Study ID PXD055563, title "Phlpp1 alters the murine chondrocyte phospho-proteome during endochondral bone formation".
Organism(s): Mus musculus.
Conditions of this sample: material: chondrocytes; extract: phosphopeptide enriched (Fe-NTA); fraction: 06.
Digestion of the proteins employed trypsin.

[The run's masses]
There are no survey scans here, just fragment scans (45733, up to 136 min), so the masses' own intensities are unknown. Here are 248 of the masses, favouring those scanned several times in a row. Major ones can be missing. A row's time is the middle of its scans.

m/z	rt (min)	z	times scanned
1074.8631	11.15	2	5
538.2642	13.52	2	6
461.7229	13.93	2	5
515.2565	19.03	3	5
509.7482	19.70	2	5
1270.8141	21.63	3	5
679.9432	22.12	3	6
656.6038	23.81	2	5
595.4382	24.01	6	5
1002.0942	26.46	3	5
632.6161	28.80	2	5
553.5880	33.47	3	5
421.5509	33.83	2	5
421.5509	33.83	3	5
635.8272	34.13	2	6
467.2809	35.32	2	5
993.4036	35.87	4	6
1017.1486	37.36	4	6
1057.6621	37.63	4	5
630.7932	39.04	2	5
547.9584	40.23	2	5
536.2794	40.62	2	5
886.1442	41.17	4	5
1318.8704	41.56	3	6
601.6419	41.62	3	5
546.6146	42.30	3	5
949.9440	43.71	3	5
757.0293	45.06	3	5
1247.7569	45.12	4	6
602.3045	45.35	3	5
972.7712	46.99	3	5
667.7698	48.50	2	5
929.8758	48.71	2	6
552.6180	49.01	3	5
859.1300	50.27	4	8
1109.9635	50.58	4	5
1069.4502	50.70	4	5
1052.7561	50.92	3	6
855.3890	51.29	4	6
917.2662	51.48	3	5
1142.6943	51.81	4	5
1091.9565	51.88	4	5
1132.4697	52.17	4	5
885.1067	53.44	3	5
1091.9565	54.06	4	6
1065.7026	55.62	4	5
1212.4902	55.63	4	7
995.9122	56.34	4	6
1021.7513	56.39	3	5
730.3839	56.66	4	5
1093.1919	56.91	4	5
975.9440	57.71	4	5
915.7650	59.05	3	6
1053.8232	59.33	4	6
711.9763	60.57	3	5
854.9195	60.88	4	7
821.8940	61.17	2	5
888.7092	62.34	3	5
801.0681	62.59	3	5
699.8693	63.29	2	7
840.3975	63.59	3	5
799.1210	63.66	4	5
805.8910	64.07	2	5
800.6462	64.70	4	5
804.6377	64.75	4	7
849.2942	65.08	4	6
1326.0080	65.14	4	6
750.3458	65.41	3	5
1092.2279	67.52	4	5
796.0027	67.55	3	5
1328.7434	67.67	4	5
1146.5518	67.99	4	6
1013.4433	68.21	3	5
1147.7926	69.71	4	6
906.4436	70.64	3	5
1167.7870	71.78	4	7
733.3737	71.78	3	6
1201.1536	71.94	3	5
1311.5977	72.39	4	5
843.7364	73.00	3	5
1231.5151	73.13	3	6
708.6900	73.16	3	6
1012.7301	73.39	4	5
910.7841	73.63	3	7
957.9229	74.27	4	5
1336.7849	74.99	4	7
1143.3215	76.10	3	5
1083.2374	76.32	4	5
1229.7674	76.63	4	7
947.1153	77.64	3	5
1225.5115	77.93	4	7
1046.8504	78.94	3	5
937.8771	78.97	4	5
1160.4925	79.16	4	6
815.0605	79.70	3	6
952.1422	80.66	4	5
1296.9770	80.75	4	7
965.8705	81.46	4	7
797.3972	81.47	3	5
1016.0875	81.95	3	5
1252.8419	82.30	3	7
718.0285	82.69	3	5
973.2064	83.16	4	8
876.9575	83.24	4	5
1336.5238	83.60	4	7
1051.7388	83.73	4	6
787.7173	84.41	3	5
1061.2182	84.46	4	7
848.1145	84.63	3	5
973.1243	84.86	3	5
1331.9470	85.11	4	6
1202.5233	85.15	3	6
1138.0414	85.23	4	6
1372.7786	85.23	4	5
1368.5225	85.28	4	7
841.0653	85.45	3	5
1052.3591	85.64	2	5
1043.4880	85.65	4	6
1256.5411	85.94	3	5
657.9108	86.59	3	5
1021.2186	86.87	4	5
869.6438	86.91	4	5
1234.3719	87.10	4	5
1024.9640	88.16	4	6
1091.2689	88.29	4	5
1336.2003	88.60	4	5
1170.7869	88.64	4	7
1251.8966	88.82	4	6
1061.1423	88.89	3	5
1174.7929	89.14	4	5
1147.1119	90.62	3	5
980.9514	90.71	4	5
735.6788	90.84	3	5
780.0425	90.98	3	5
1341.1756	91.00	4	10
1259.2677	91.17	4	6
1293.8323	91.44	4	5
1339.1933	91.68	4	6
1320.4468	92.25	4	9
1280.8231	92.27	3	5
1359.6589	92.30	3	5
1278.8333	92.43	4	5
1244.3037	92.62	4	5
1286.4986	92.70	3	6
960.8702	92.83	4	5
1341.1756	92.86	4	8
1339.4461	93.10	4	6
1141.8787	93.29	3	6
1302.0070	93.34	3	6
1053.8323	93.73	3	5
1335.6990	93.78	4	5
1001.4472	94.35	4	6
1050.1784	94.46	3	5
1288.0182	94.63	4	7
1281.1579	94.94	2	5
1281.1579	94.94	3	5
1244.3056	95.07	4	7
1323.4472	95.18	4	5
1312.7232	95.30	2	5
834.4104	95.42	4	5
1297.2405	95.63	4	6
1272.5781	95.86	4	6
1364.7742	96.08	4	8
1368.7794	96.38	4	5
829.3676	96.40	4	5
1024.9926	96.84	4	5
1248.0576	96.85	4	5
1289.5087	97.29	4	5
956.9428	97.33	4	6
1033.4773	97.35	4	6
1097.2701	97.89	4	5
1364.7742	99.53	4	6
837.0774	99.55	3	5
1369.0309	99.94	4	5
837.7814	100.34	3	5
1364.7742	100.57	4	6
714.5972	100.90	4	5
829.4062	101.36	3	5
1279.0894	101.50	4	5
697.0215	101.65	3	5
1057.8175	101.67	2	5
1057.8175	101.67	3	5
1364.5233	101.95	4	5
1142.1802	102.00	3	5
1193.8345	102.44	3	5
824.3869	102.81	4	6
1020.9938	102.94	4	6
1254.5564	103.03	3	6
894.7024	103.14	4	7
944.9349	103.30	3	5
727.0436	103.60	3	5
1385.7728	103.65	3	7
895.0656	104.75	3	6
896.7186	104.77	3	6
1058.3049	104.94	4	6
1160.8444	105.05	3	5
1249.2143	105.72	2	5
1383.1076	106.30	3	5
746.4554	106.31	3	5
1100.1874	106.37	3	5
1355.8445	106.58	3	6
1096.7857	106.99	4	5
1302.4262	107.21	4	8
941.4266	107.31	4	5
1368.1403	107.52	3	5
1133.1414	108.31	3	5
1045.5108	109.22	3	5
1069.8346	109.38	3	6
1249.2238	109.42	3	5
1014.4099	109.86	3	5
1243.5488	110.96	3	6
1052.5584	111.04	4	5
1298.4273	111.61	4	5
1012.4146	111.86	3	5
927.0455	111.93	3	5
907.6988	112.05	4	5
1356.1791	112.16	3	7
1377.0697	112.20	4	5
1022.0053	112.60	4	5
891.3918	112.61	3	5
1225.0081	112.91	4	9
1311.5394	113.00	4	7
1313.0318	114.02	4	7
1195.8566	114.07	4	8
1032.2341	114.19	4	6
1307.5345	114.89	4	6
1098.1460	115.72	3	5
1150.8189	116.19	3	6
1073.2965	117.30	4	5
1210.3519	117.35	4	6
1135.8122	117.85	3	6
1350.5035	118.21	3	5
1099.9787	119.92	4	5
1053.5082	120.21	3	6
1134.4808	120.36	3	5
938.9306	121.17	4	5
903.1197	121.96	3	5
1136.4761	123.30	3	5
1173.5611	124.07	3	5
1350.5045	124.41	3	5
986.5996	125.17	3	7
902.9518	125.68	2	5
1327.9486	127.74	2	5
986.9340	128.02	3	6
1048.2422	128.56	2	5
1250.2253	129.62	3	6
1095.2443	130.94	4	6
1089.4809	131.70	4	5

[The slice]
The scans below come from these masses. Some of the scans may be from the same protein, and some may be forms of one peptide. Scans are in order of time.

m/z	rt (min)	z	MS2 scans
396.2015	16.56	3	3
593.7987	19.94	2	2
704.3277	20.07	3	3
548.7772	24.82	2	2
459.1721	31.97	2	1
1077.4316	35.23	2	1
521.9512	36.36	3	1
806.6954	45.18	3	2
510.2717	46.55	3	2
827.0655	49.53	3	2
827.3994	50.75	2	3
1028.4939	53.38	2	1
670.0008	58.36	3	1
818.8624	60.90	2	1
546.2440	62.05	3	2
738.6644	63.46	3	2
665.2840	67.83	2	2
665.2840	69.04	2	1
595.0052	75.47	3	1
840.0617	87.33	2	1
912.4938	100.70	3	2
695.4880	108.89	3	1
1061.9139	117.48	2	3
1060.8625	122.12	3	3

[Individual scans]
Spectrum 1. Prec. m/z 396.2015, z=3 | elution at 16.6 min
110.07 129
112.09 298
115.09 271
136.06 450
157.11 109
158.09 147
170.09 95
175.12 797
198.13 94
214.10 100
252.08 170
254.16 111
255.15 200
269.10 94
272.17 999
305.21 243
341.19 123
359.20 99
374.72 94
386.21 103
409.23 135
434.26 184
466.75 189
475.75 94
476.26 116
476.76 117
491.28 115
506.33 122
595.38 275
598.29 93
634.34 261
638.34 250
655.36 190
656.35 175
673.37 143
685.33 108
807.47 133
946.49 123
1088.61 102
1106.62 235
Fragment ions:
y1+: 175.12
y2+: 272.17
b1+: 434.26
b2+: 491.28
b4++: 374.72
y1-H2O+: 157.11
y1-NH3+: 158.09
y2-H2O+: 254.16
y2-NH3+: 255.15
y3-H3PO4+: 341.19
y6-H3PO4+: 655.36
b5-H3PO4++: 409.23
immonium R-NH3: 112.09
tag ion: 305.21
Interpretation: (tmtpro)-EGTRS(ph)PR
Assignment confidence: firm

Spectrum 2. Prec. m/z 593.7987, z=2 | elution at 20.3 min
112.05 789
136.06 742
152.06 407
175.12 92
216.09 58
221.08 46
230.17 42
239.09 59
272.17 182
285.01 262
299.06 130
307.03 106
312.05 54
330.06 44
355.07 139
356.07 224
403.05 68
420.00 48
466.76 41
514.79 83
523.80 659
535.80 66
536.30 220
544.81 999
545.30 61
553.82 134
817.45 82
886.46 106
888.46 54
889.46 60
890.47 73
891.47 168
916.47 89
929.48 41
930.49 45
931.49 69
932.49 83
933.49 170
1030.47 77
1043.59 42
Fragment ions:
y1+: 175.12
y2+: 272.17
b5-H3PO4+: 817.45
precursor-H3PO4++: 544.81
Interpretation: (tmtpro)-EGTRS(ph)PR
Assignment confidence: fair
Other candidates: (tmtpro)-EGT(ph)RSPR (speculative)
The peaks do not settle the modification site.

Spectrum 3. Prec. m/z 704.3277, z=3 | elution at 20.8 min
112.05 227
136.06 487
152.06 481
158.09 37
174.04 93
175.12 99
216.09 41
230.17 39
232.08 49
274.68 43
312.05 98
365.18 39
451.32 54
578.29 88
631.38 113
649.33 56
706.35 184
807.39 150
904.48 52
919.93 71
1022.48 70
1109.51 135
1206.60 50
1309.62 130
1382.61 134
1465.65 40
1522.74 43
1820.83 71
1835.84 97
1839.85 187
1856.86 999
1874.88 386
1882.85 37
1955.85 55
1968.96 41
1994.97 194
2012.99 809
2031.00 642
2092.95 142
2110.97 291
Fragment ions:
y1+: 175.12
y6+: 578.29
y7+: 649.33
y8+: 706.35
y9+: 807.39
y11+: 1022.48
y12+: 1109.51
y15+: 1382.61
b2++: 274.68
b3++: 365.18
y1-NH3+: 158.09
y16-H3PO4+: 1465.65
b3-H3PO4+: 631.38
b6-H3PO4+: 904.48
b9-H3PO4+: 1206.60
b13-H3PO4+: 1522.74
precursor+: 2110.97
Interpretation: (tmtpro)-SRT(ph)GSESSQTGASATSGR
Assignment confidence: tentative
Other candidates: (tmtpro)-SRTGS(ph)ESSQTGASATSGR (speculative); (tmtpro)-S(ph)RTGSESSQTGASATSGR (speculative)
The peaks do not settle the modification site.

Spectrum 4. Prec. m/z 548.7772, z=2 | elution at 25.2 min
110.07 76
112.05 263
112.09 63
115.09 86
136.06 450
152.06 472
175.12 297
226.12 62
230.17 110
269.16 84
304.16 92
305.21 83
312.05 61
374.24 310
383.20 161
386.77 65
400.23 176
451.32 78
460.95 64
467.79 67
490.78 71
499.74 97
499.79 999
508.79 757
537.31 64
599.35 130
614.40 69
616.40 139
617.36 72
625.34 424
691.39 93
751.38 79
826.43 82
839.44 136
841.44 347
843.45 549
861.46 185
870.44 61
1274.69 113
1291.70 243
Fragment ions:
y1+: 175.12
y4+: 400.23
y6+: 625.34
y4-NH3+: 383.20
b3-H3PO4+: 599.35
precursor-H3PO4++: 499.79
internal-AGP: 226.12
immonium R-NH3: 112.09
tag ion: 305.21
Interpretation: (tmtpro)-S(ph)PQAGPR
Assignment confidence: fair

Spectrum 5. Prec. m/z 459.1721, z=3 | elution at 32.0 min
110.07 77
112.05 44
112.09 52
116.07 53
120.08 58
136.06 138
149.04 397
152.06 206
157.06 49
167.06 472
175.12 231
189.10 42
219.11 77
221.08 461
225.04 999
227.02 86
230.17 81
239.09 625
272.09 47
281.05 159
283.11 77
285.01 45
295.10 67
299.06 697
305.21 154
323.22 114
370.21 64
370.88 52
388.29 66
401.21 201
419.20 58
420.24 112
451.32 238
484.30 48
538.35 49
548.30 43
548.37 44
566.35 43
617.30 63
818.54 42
Fragment ions: -
Interpretation: none found

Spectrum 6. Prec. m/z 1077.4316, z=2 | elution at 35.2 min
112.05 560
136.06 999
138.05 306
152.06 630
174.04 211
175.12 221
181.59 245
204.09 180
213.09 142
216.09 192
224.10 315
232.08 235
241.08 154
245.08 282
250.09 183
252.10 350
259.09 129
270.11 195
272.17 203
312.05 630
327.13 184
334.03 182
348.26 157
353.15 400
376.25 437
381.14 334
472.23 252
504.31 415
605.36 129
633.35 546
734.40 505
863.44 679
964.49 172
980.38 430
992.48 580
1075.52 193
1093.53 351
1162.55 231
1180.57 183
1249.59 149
Fragment ions:
b1+: 376.25
b2+: 504.31
b3+: 633.35
b4+: 734.40
b5+: 863.44
b6+: 992.48
b7+: 1093.53
b8+: 1180.57
y2-H2O+: 245.08
b7-H2O+: 1075.52
b8-H2O+: 1162.55
b9-H2O+: 1249.59
a1+: 348.26
a3+: 605.36
a6+: 964.49
Interpretation: (tmtpro)-AQETEETSSQES(ph)AEED
Assignment confidence: fair
Other candidates: (tmtpro)-AQETEETSS(ph)QESAEED (speculative)
The peaks do not settle the modification site.

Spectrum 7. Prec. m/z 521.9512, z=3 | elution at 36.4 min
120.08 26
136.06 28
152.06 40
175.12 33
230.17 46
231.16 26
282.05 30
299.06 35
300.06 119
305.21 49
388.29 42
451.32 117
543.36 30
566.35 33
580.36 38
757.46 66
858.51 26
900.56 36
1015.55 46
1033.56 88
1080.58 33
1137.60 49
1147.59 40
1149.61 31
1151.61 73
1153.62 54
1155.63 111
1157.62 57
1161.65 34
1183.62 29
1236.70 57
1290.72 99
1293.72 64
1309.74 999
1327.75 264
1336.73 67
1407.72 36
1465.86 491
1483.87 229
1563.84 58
Fragment ions:
y1+: 451.32
y2+: 580.36
b1++: 231.16
b2-NH3+: 543.36
b4-H3PO4+: 757.46
b6-H3PO4+: 1015.55
precursor+: 1563.84
tag ion: 305.21
Interpretation: (tmtpro)-RVQS(ph)EEK(tmtpro)
Assignment confidence: good

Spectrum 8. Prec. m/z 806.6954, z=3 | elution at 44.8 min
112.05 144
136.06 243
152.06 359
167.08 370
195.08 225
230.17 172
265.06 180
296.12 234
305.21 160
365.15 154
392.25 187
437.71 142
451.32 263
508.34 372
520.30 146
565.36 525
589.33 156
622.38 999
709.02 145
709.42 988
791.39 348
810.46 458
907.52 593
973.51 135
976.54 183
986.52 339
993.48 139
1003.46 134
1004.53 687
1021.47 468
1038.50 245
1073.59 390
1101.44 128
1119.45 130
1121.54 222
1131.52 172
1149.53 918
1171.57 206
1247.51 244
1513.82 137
Fragment ions:
y1+: 451.32
y2+: 508.34
y3+: 565.36
y4+: 622.38
y5+: 709.42
y6+: 810.46
y7+: 907.52
y9+: 1171.57
b1+: 392.25
b2+: 520.30
b7+: 1119.45
b8+: 1247.51
y8-H3PO4+: 976.54
y9-H3PO4+: 1073.59
b3-H3PO4+: 589.33
b5-H3PO4+: 791.39
b7-H3PO4+: 1021.47
b7-H2O+: 1101.44
b8-H3PO4+: 1149.53
internal-PS(ph): 265.06
tag ion: 305.21
Interpretation: (tmtpro)-SQS(ph)SDTEQPS(ph)PTSGGGK(tmtpro)
Assignment confidence: tentative
Other candidates: (tmtpro)-SQSS(ph)DTEQPS(ph)PTSGGGK(tmtpro) (speculative)
The peaks do not settle the modification site.

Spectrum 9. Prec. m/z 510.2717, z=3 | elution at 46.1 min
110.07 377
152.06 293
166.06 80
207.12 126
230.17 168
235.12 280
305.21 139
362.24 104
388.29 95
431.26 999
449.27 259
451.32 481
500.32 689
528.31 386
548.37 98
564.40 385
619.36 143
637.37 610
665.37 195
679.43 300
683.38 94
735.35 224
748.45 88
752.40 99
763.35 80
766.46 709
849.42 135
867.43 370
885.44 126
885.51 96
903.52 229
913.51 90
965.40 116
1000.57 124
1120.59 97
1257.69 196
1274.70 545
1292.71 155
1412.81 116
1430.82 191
Fragment ions:
y1+: 451.32
y2+: 564.40
y3+: 679.43
y4+: 766.46
y5+: 903.52
y6+: 1000.57
b1+: 362.24
b4+: 763.35
b6+: 965.40
y4-H2O+: 748.45
y5-H2O+: 885.51
b2-H3PO4+: 431.26
b3-H3PO4+: 528.31
b4-H3PO4+: 665.37
b5-H3PO4+: 752.40
b6-H3PO4+: 867.43
a4+: 735.35
internal-PH-CO: 207.12
internal-PH: 235.12
immonium H: 110.07
tag ion: 305.21
Interpretation: (tmtpro)-GS(ph)PHSDLK(tmtpro)
Assignment confidence: firm

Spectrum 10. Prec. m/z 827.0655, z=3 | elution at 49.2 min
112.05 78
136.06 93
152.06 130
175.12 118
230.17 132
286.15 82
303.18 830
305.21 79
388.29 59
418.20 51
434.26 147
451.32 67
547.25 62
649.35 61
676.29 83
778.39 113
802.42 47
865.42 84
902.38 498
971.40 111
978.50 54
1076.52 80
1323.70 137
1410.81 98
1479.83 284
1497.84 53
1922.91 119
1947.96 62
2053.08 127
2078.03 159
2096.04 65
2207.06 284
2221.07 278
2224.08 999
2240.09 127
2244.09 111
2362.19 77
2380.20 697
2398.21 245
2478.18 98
Fragment ions:
y1+: 175.12
y2+: 303.18
y3+: 418.20
y4+: 547.25
y5+: 676.29
y7+: 902.38
b1+: 434.26
b3+: 649.35
b4+: 778.39
b5+: 865.42
b6+: 978.50
b7+: 1410.81
y2-NH3+: 286.15
y8-H3PO4+: 971.40
y11-H3PO4++: 802.42
y14-H3PO4+: 1947.96
b8-H3PO4+: 1479.83
tag ion: 305.21
Interpretation: (tmtpro)-ESQESLK(tmtpro)S(ph)PEEEDQR
Assignment confidence: firm

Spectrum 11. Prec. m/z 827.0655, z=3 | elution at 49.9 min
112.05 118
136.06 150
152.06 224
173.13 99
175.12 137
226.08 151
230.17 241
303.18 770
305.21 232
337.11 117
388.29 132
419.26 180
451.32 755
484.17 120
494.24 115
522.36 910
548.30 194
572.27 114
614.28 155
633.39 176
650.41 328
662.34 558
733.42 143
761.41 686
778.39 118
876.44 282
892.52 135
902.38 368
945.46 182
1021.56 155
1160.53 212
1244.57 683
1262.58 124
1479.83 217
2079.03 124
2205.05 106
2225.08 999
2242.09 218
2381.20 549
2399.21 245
Same precursor as scan 10. The peaks in common include that scan's b4+, y1+, y2+ and y7+.
Fragment ions:
y1+: 175.12
y2+: 303.18
y7+: 902.38
b4+: 778.39
b8-H3PO4+: 1479.83
b13-H3PO4+: 2079.03
tag ion: 305.21
Interpretation: (tmtpro)-ESQESLK(tmtpro)S(ph)PEEEDQR
Assignment confidence: tentative
Other candidates: (tmtpro)-ESQES(ph)LK(tmtpro)SPEEEDQR (speculative)
The peaks do not settle the modification site.

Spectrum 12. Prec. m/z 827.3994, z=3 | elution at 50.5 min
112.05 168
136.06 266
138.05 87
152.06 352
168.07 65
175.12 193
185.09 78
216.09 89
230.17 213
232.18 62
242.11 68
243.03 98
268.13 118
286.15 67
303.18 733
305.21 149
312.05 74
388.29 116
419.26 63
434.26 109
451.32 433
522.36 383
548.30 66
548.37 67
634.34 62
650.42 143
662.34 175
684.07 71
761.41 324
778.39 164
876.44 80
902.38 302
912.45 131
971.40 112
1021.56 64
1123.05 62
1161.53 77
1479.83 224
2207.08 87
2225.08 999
Fragment ions:
y1+: 175.12
y2+: 303.18
y7+: 902.38
b1+: 434.26
b4+: 778.39
y2-NH3+: 286.15
y8-H3PO4+: 971.40
b8-H3PO4+: 1479.83
b14-H3PO4+: 2207.08
tag ion: 305.21
Interpretation: (tmtpro)-ESQESLK(tmtpro)S(ph)PEEEDQR selected as M+1
Assignment confidence: fair
Other candidates: (tmtpro)-ESQES(ph)LK(tmtpro)SPEEEDQR selected as M+1 (speculative)
The peaks do not settle the modification site.

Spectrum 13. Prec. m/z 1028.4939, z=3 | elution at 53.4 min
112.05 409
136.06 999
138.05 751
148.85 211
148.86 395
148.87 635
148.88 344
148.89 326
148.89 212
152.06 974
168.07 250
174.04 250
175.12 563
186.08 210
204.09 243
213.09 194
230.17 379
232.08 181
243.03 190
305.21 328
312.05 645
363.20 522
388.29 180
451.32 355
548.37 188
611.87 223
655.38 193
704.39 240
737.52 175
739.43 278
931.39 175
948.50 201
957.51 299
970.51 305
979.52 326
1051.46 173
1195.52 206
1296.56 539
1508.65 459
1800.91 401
Fragment ions:
y1+: 175.12
y3+: 363.20
y11+: 1051.46
y13+: 1195.52
y14+: 1296.56
y16+: 1508.65
b1+: 737.52
b6-H3PO4++: 611.87
b7-H3PO4++: 655.38
b9-H3PO4++: 739.43
tag ion: 305.21
Interpretation: (tmtpro)-K(tmtpro)LS(ph)SSESPAPDTGSSAASGEADTSR
Assignment confidence: speculative
Other candidates: (tmtpro)-K(tmtpro)LSS(ph)SESPAPDTGSSAASGEADTSR (speculative); (tmtpro)-K(tmtpro)LSSS(ph)ESPAPDTGSSAASGEADTSR (speculative); (tmtpro)-K(tmtpro)LSSSES(ph)PAPDTGSSAASGEADTSR (speculative)
The peaks do not settle the modification site.

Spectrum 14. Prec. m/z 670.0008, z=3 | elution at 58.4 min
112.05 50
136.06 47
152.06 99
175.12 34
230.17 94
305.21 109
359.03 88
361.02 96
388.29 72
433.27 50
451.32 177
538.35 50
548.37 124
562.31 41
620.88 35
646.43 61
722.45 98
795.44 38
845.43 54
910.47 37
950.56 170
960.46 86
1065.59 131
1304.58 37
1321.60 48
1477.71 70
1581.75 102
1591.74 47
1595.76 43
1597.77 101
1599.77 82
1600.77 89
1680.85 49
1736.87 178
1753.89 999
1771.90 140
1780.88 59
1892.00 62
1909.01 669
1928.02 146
Fragment ions:
y1+: 451.32
y3+: 722.45
y5+: 950.56
y6+: 1065.59
b1+: 433.27
b2+: 562.31
b5-H3PO4+: 845.43
b6-H3PO4+: 960.46
tag ion: 305.21
Interpretation: (tmtpro)-QES(ph)VDDLDRDK(tmtpro)
Assignment confidence: firm

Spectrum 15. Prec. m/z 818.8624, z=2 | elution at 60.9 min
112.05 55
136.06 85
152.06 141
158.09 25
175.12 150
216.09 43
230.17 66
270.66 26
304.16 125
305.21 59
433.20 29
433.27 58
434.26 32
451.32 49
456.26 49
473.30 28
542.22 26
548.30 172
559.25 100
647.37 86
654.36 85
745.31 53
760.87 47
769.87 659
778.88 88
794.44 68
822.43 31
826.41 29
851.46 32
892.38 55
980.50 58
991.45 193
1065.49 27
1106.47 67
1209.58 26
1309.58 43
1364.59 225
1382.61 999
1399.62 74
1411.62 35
Fragment ions:
y1+: 175.12
y2+: 304.16
y3+: 433.20
b1+: 433.27
b2+: 548.30
b3+: 647.37
b4+: 794.44
b5+: 851.46
b6+: 980.50
y1-NH3+: 158.09
y5-H3PO4+: 559.25
y7-H3PO4+: 745.31
y8-H3PO4+: 892.38
y9-H3PO4+: 991.45
y10-H3PO4+: 1106.47
precursor-H3PO4++: 769.87
tag ion: 305.21
Interpretation: (tmtpro)-QDVFGEGS(ph)EER
Assignment confidence: firm

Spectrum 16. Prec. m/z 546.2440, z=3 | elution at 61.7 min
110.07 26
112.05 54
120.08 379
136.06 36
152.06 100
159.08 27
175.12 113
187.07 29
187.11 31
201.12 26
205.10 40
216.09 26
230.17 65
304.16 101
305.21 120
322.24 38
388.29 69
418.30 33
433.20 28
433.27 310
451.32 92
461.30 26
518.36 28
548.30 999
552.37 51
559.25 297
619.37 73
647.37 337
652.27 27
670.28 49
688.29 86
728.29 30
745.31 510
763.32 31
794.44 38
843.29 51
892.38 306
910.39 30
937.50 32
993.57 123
Same neutral mass as scan 15, at another charge. Shared peaks include that scan's b1+, b2+, b3+, b4+, y1+, y2+ and y3+.
Fragment ions:
y1+: 175.12
y2+: 304.16
y3+: 433.20
y7+: 843.29
b1+: 433.27
b2+: 548.30
b3+: 647.37
b4+: 794.44
y5-H3PO4+: 559.25
y6-H3PO4+: 688.29
y7-H3PO4+: 745.31
y8-H3PO4+: 892.38
a3+: 619.37
internal-GE-CO: 159.08
internal-GE: 187.07
internal-FG: 205.10
immonium F: 120.08
tag ion: 305.21
Interpretation: (tmtpro)-QDVFGEGS(ph)EER
Assignment confidence: firm

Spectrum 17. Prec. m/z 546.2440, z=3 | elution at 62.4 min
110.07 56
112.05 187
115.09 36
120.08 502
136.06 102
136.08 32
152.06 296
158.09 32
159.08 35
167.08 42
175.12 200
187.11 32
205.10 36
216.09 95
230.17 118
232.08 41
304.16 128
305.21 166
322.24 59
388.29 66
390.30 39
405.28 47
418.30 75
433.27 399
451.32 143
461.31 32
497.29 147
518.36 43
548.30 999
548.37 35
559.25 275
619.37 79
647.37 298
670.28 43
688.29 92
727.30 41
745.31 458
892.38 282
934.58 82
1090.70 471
Same precursor as scan 16. Recurring here: scan 16's b1+, b2+, b3+, y1+ and y2+.
Fragment ions:
y1+: 175.12
y2+: 304.16
b1+: 433.27
b2+: 548.30
b3+: 647.37
y1-NH3+: 158.09
y5-H3PO4+: 559.25
y6-H3PO4+: 688.29
y7-H3PO4+: 745.31
y8-H3PO4+: 892.38
a1+: 405.28
a3+: 619.37
internal-FG: 205.10
immonium F: 120.08
tag ion: 305.21
Interpretation: (tmtpro)-QDVFGEGS(ph)EER
Assignment confidence: firm

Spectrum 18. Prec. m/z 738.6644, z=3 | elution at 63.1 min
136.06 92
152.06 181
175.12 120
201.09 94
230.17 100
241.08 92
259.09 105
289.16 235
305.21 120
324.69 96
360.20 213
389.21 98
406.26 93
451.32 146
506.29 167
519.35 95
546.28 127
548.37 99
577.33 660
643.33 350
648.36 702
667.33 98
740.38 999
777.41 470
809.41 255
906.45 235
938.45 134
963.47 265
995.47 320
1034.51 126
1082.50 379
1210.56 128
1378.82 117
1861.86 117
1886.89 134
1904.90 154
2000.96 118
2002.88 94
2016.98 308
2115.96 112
Fragment ions:
y1+: 175.12
y3+: 289.16
y4+: 360.20
y5+: 546.28
y6+: 643.33
y7+: 740.38
b3+: 506.29
b4+: 577.33
b5+: 648.36
b6+: 777.41
b7+: 906.45
b8+: 963.47
b9+: 1034.51
y8-H3PO4+: 809.41
y9-H3PO4+: 938.45
y10-H3PO4+: 995.47
y11-H3PO4+: 1082.50
y13-H3PO4+: 1210.56
internal-AE: 201.09
internal-EE-H2O: 241.08
internal-EE: 259.09
tag ion: 305.21
Interpretation: (tmtpro)-GSGAAEEGASGES(ph)PPWAGGR
Assignment confidence: firm

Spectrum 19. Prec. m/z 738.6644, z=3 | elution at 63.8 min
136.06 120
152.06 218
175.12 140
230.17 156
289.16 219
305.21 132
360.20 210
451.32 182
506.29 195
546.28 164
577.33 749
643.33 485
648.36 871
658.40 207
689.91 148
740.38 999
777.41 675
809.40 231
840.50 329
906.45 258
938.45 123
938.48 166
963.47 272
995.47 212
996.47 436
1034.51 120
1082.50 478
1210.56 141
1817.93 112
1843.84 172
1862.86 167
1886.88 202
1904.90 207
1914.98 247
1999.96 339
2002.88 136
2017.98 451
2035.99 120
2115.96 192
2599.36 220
The same precursor as scan 18. The peaks in common include scan 18's b8+, b9+, y1+, y3+, y4+, y5+, y6+ and y7+.
Fragment ions:
y1+: 175.12
y3+: 289.16
y4+: 360.20
y5+: 546.28
y6+: 643.33
y7+: 740.38
b3+: 506.29
b4+: 577.33
b5+: 648.36
b6+: 777.41
b7+: 906.45
b8+: 963.47
b9+: 1034.51
y8-H3PO4+: 809.40
y9-H3PO4+: 938.45
y10-H3PO4+: 995.47
y11-H3PO4+: 1082.50
y13-H3PO4+: 1210.56
tag ion: 305.21
Interpretation: (tmtpro)-GSGAAEEGASGES(ph)PPWAGGR
Assignment confidence: firm

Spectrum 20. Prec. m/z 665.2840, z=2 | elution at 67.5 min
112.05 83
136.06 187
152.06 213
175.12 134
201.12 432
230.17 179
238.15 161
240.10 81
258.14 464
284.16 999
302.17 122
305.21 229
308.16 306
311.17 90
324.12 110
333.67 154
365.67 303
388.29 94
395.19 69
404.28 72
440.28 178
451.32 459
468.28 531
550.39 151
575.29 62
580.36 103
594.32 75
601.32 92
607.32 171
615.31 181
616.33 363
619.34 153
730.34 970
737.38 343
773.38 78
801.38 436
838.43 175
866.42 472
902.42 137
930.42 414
Fragment ions:
b1+: 468.28
b2+: 615.31
b3+: 730.34
b4+: 801.38
b5+: 930.42
y2-H3PO4+: 201.12
y3-H3PO4+: 302.17
b4-CH4SO+: 737.38
b5-CH4SO+: 866.42
a1+: 440.28
a4+: 773.38
a5+: 902.42
tag ion: 305.21
Interpretation: (tmtpro)-YM(ox)DAETS(ph)L
Assignment confidence: good

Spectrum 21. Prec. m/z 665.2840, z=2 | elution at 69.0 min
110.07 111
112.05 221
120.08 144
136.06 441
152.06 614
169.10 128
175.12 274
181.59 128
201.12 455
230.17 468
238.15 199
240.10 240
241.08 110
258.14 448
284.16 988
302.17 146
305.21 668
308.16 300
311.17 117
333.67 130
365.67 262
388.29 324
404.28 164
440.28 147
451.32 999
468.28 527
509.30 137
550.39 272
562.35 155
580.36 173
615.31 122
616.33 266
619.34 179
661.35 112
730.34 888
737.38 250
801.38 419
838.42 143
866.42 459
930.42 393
Same precursor as scan 20, but 2 min later. Shared peaks include scan 20's b1+, b2+, b3+, b4+ and b5+.
Fragment ions:
b1+: 468.28
b2+: 615.31
b3+: 730.34
b4+: 801.38
b5+: 930.42
y2-H3PO4+: 201.12
y3-H3PO4+: 302.17
b4-CH4SO+: 737.38
b5-CH4SO+: 866.42
a1+: 440.28
tag ion: 305.21
Interpretation: (tmtpro)-YM(ox)DAETS(ph)L
Assignment confidence: good

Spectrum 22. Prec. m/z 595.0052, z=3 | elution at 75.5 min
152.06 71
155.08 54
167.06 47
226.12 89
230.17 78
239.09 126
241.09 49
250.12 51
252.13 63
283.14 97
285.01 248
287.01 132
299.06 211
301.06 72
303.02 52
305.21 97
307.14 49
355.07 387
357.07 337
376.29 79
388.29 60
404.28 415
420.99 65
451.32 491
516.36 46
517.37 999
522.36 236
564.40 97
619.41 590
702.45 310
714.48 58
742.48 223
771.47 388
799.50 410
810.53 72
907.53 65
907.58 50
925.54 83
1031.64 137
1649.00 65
Fragment ions:
y1+: 451.32
y2+: 522.36
y3+: 619.41
b1+: 404.28
b2+: 517.37
b4+: 742.48
b5+: 799.50
y4-H3PO4+: 702.45
a1+: 376.29
a4+: 714.48
internal-GP: 155.08
internal-PQ: 226.12
internal-PQG: 283.14
tag ion: 305.21
Interpretation: (tmtpro)-VLPQGPST(ph)PAK(tmtpro)
Assignment confidence: good
Other candidates: (tmtpro)-VLPQGPS(ph)TPAK(tmtpro) (speculative)
The peaks do not settle the modification site.

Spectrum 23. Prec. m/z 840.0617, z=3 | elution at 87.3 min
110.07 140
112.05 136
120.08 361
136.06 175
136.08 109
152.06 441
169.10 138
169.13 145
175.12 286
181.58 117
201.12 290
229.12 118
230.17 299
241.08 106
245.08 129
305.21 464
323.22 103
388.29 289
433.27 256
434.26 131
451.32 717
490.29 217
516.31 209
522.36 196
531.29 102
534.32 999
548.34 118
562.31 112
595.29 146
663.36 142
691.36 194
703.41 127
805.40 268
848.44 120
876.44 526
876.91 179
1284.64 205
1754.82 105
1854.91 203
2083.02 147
Fragment ions:
y1+: 175.12
y5+: 595.29
b1+: 434.26
b3+: 562.31
b4+: 691.36
b5+: 805.40
b6+: 876.44
y5-CH4SO+: 531.29
a3+: 534.32
a4+: 663.36
a6+: 848.44
tag ion: 305.21
Interpretation: (tmtpro)-EAGENAPVLS(ph)DDELVSM(ox)SVR
Assignment confidence: good

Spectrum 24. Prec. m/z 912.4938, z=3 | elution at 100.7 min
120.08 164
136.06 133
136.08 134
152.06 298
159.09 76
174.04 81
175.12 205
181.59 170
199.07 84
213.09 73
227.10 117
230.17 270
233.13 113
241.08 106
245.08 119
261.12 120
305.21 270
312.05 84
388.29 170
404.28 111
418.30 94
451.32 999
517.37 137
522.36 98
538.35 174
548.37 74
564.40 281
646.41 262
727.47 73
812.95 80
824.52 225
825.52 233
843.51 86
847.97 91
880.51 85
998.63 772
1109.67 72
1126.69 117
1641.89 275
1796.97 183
Fragment ions:
y1+: 451.32
y2+: 564.40
y3+: 727.47
y4+: 824.52
b1+: 404.28
b2+: 517.37
b6+: 998.63
b7+: 1126.69
b7-NH3+: 1109.67
b12-H3PO4+: 1641.89
internal-PY-CO: 233.13
internal-PY: 261.12
immonium F: 120.08
immonium Y: 136.08
tag ion: 305.21
y4+ iso1: 825.52
Interpretation: (tmtpro)-VIRPLDQPS(ph)SFDATPYIK(tmtpro)
Assignment confidence: speculative
Other candidates: (tmtpro)-VIRPLDQPSS(ph)FDATPYIK(tmtpro) (speculative); (tmtpro)-VIRPLDQPSSFDAT(ph)PYIK(tmtpro) (speculative)
The peaks do not settle the modification site.

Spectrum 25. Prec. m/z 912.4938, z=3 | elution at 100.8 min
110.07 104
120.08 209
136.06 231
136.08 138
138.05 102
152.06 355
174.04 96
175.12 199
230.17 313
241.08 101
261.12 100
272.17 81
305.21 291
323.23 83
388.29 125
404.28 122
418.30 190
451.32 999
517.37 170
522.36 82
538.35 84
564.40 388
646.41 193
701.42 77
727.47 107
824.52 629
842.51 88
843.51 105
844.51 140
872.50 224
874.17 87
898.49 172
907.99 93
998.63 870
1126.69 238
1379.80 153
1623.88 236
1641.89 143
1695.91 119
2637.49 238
Fragment ions:
y1+: 451.32
y2+: 564.40
y3+: 727.47
y4+: 824.52
b1+: 404.28
b2+: 517.37
b6+: 998.63
b7+: 1126.69
b10-H3PO4+: 1379.80
b12-H3PO4+: 1641.89
internal-PY: 261.12
immonium F: 120.08
immonium Y: 136.08
tag ion: 305.21
Interpretation: (tmtpro)-VIRPLDQPSS(ph)FDATPYIK(tmtpro)
Assignment confidence: tentative
Other candidates: (tmtpro)-VIRPLDQPS(ph)SFDATPYIK(tmtpro) (speculative); (tmtpro)-VIRPLDQPSSFDAT(ph)PYIK(tmtpro) (speculative)
The peaks do not settle the modification site.

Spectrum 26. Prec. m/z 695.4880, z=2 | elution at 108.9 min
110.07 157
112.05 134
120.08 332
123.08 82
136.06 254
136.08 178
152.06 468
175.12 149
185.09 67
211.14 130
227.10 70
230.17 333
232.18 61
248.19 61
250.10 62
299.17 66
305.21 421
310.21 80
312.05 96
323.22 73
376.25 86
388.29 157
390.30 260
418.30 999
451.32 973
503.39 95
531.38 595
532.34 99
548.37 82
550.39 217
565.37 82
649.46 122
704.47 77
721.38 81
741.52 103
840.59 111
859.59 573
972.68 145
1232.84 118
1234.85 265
Fragment ions:
y1+: 451.32
y2+: 550.39
y3+: 649.46
y5+: 859.59
y6+: 972.68
b1+: 418.30
b2+: 531.38
b4+: 741.52
b5+: 840.59
a1+: 390.30
a2+: 503.39
internal-IP: 211.14
internal-PLV: 310.21
tag ion: 305.21
Interpretation: (tmtpro)-IIPLVVK(tmtpro)
Assignment confidence: good
Other candidates: (tmtpro)-LIPLVVK(tmtpro) (speculative)
Mass alone cannot separate the I and L versions.

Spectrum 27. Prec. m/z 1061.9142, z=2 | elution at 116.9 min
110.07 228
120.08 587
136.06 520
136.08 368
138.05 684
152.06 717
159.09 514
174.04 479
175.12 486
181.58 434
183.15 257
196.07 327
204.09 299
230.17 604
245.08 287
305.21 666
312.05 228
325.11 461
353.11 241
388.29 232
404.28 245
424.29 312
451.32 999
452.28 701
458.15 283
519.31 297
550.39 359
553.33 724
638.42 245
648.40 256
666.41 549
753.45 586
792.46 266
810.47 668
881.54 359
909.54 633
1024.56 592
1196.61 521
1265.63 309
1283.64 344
Fragment ions:
b1+: 452.28
b2+: 553.33
b3+: 666.41
b4+: 753.45
b5+: 810.47
b6+: 909.54
b7+: 1024.56
b9+: 1196.61
b10+: 1283.64
y2-H2O+: 245.08
b3-H2O+: 648.40
b5-H2O+: 792.46
b10-H2O+: 1265.63
a1+: 424.29
a3+: 638.42
a6+: 881.54
immonium F: 120.08
immonium W: 159.09
tag ion: 305.21
Interpretation: (tmtpro)-FTLSGVDGDSWS(ph)S(ph)GED
Assignment confidence: good

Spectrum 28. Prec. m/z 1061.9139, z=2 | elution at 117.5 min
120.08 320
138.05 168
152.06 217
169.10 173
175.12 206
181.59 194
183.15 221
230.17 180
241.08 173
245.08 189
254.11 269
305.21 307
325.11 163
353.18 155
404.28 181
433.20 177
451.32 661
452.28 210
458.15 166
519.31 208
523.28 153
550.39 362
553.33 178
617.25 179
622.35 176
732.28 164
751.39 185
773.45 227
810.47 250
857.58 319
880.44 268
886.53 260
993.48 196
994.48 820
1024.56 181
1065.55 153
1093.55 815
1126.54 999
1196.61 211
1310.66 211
Fragment ions:
b1+: 452.28
b2+: 553.33
b5+: 810.47
b7+: 1024.56
b9+: 1196.61
y2-H2O+: 245.08
immonium F: 120.08
tag ion: 305.21
Interpretation: (tmtpro)-FTLSGVDGDS(ph)WS(ph)SGED
Assignment confidence: speculative
Other candidates: (tmtpro)-FTLSGVDGDS(ph)WSS(ph)GED (speculative); (tmtpro)-FTLSGVDGDSWS(ph)S(ph)GED (speculative)
The peaks do not settle the modification site.

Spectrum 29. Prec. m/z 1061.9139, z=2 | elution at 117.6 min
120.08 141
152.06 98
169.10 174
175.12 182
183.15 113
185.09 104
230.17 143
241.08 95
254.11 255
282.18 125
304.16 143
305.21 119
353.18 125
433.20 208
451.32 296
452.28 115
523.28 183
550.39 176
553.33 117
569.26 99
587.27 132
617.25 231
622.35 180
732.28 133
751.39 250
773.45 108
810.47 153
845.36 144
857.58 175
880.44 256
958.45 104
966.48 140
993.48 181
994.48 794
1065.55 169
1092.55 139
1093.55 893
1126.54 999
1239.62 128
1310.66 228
Fragment ions:
b1+: 452.28
b2+: 553.33
b5+: 810.47
immonium F: 120.08
tag ion: 305.21
Interpretation: (tmtpro)-FTLSGVDGDS(ph)WSS(ph)GED
Assignment confidence: speculative
Other candidates: (tmtpro)-FTLSGVDGDS(ph)WS(ph)SGED (speculative); (tmtpro)-FTLSGVDGDSWS(ph)S(ph)GED (speculative)
The peaks do not settle the modification site.

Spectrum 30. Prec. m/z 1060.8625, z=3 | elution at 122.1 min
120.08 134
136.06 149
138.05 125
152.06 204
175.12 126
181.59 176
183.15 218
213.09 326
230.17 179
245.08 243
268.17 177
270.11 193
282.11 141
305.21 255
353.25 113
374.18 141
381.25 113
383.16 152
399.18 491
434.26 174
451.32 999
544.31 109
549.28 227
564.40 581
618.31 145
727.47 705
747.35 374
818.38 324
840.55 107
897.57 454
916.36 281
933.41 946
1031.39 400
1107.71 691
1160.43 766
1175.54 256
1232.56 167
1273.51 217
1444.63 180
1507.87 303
Fragment ions:
y1+: 451.32
y2+: 564.40
y3+: 727.47
y4+: 840.55
y5+: 897.57
y7+: 1107.71
y11+: 1507.87
b1+: 434.26
b2+: 549.28
b5+: 916.36
b6+: 1031.39
b7+: 1160.43
b8+: 1273.51
b3-H3PO4+: 618.31
b4-H3PO4+: 747.35
b5-H3PO4+: 818.38
b6-H3PO4+: 933.41
b8-H3PO4+: 1175.54
b9-H3PO4+: 1232.56
internal-PD: 213.09
internal-DE: 245.08
internal-PLG: 268.17
internal-PLGL: 381.25
internal-PLGLY: 544.31
tag ion: 305.21
Interpretation: (tmtpro)-EDS(ph)EADELGETLPDSTPLGLYLK(tmtpro)
Assignment confidence: firm

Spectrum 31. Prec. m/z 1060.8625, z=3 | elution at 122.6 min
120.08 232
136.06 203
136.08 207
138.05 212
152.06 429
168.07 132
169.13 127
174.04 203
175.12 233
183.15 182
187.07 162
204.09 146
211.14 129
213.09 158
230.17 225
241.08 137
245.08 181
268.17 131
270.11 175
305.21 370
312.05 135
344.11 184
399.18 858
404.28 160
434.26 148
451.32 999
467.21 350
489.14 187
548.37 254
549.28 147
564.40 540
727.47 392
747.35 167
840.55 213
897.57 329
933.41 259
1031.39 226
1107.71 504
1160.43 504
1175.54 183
Same precursor as scan 30 and at about the same time. Shared peaks include scan 30's b6+, b7+, y1+, y2+, y3+, y4+, y5+ and y7+.
Fragment ions:
y1+: 451.32
y2+: 564.40
y3+: 727.47
y4+: 840.55
y5+: 897.57
y7+: 1107.71
b1+: 434.26
b2+: 549.28
b6+: 1031.39
b7+: 1160.43
b4-H3PO4+: 747.35
b6-H3PO4+: 933.41
b8-H3PO4+: 1175.54
internal-LP-CO: 183.15
internal-AD: 187.07
internal-LP: 211.14
internal-PD: 213.09
internal-DE: 245.08
internal-PLG: 268.17
immonium Y: 136.08
tag ion: 305.21
Interpretation: (tmtpro)-EDS(ph)EADELGETLPDSTPLGLYLK(tmtpro)
Assignment confidence: firm

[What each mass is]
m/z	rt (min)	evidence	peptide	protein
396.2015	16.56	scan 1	(tmtpro)-EGTRS(ph)PR	Ncor1
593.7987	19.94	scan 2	(tmtpro)-EGTRS(ph)PR (site uncertain)	Ncor1
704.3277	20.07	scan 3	(tmtpro)-SRT(ph)GSESSQTGASATSGR (site uncertain)	Eif4b
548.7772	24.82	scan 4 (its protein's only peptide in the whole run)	(tmtpro)-S(ph)PQAGPR (uncertain)	Prr16, if the peptide is right (rests on one peptide)
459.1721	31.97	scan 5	unknown	-
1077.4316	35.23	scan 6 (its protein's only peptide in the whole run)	(tmtpro)-AQETEETSSQES(ph)AEED (site uncertain)	Hmga2 (rests on one peptide)
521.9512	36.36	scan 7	(tmtpro)-RVQS(ph)EEK(tmtpro)	Mast4
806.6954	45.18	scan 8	(tmtpro)-SQS(ph)SDTEQPS(ph)PTSGGGK(tmtpro) (site uncertain)	Eif4b
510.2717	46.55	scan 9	(tmtpro)-GS(ph)PHSDLK(tmtpro)	Ncor1
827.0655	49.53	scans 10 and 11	(tmtpro)-ESQESLK(tmtpro)S(ph)PEEEDQR	Nes
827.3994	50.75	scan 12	(tmtpro)-ESQESLK(tmtpro)S(ph)PEEEDQR selected as M+1 (site uncertain)	Nes
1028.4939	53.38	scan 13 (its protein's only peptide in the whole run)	(tmtpro)-K(tmtpro)LS(ph)SSESPAPDTGSSAASGEADTSR (site uncertain)	Kif21a (rests on one peptide)
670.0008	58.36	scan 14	(tmtpro)-QES(ph)VDDLDRDK(tmtpro)	Mast4
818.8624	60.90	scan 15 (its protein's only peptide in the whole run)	(tmtpro)-QDVFGEGS(ph)EER	Slc38a10 (rests on one peptide)
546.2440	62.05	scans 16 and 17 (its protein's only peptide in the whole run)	(tmtpro)-QDVFGEGS(ph)EER	Slc38a10 (rests on one peptide)
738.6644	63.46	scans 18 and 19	(tmtpro)-GSGAAEEGASGES(ph)PPWAGGR	Cdan1
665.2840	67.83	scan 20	(tmtpro)-YM(ox)DAETS(ph)L	Slc4a7
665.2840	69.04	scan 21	(tmtpro)-YM(ox)DAETS(ph)L	Slc4a7
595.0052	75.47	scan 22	(tmtpro)-VLPQGPST(ph)PAK(tmtpro) (site uncertain)	Cdan1
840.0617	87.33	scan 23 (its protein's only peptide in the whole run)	(tmtpro)-EAGENAPVLS(ph)DDELVSM(ox)SVR	Mafk (rests on one peptide)
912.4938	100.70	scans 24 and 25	(tmtpro)-VIRPLDQPSS(ph)FDATPYIK(tmtpro) (site uncertain)	Cand1
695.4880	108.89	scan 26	(tmtpro)-IIPLVVK(tmtpro)	Cand1 (or a close relative)
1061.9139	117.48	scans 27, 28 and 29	(tmtpro)-FTLSGVDGDSWS(ph)S(ph)GED	Nes
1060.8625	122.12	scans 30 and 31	(tmtpro)-EDS(ph)EADELGETLPDSTPLGLYLK(tmtpro)	Nes

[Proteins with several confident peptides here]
- Scans 1, 2 and 9: 2 peptides of Nuclear receptor corepressor 1 (Ncor1, Q60974). These scans cover residues 1241-1247 and 1291-1298 of its 2453 residues.
- Scans 3 and 8: 2 peptides of Eukaryotic translation initiation factor 4B (Eif4b, Q8BGD9). These scans cover residues 418-435 and 495-511 of its 611 residues.
- Scans 7 and 14: 2 peptides of Microtubule-associated serine/threonine-protein kinase 4 (Mast4, Q811L6). These scans cover residues 1441-1447 and 1519-1529 of its 2618 residues.
- Scans 10, 11, 12, 27, 28, 30 and 31: 3 peptides of Nestin (Nes, Q6P5H2). These scans cover residues 812-826, 1539-1561 and 1849-1864 of its 1864 residues. Scan 29 may belong here too.
- Scans 18, 19 and 22: 2 peptides of Codanin-1 (Cdan1, Q8CC12). These scans cover residues 63-73 and 136-155 of its 1239 residues.
- Scans 24, 25 and 26: 2 peptides of Cullin-associated NEDD8-dissociated protein 1 (Cand1, Q6ZQ38). These scans cover residues 256-262 and 549-566 of its 1230 residues. 1 of the peptides could also come from a close relative.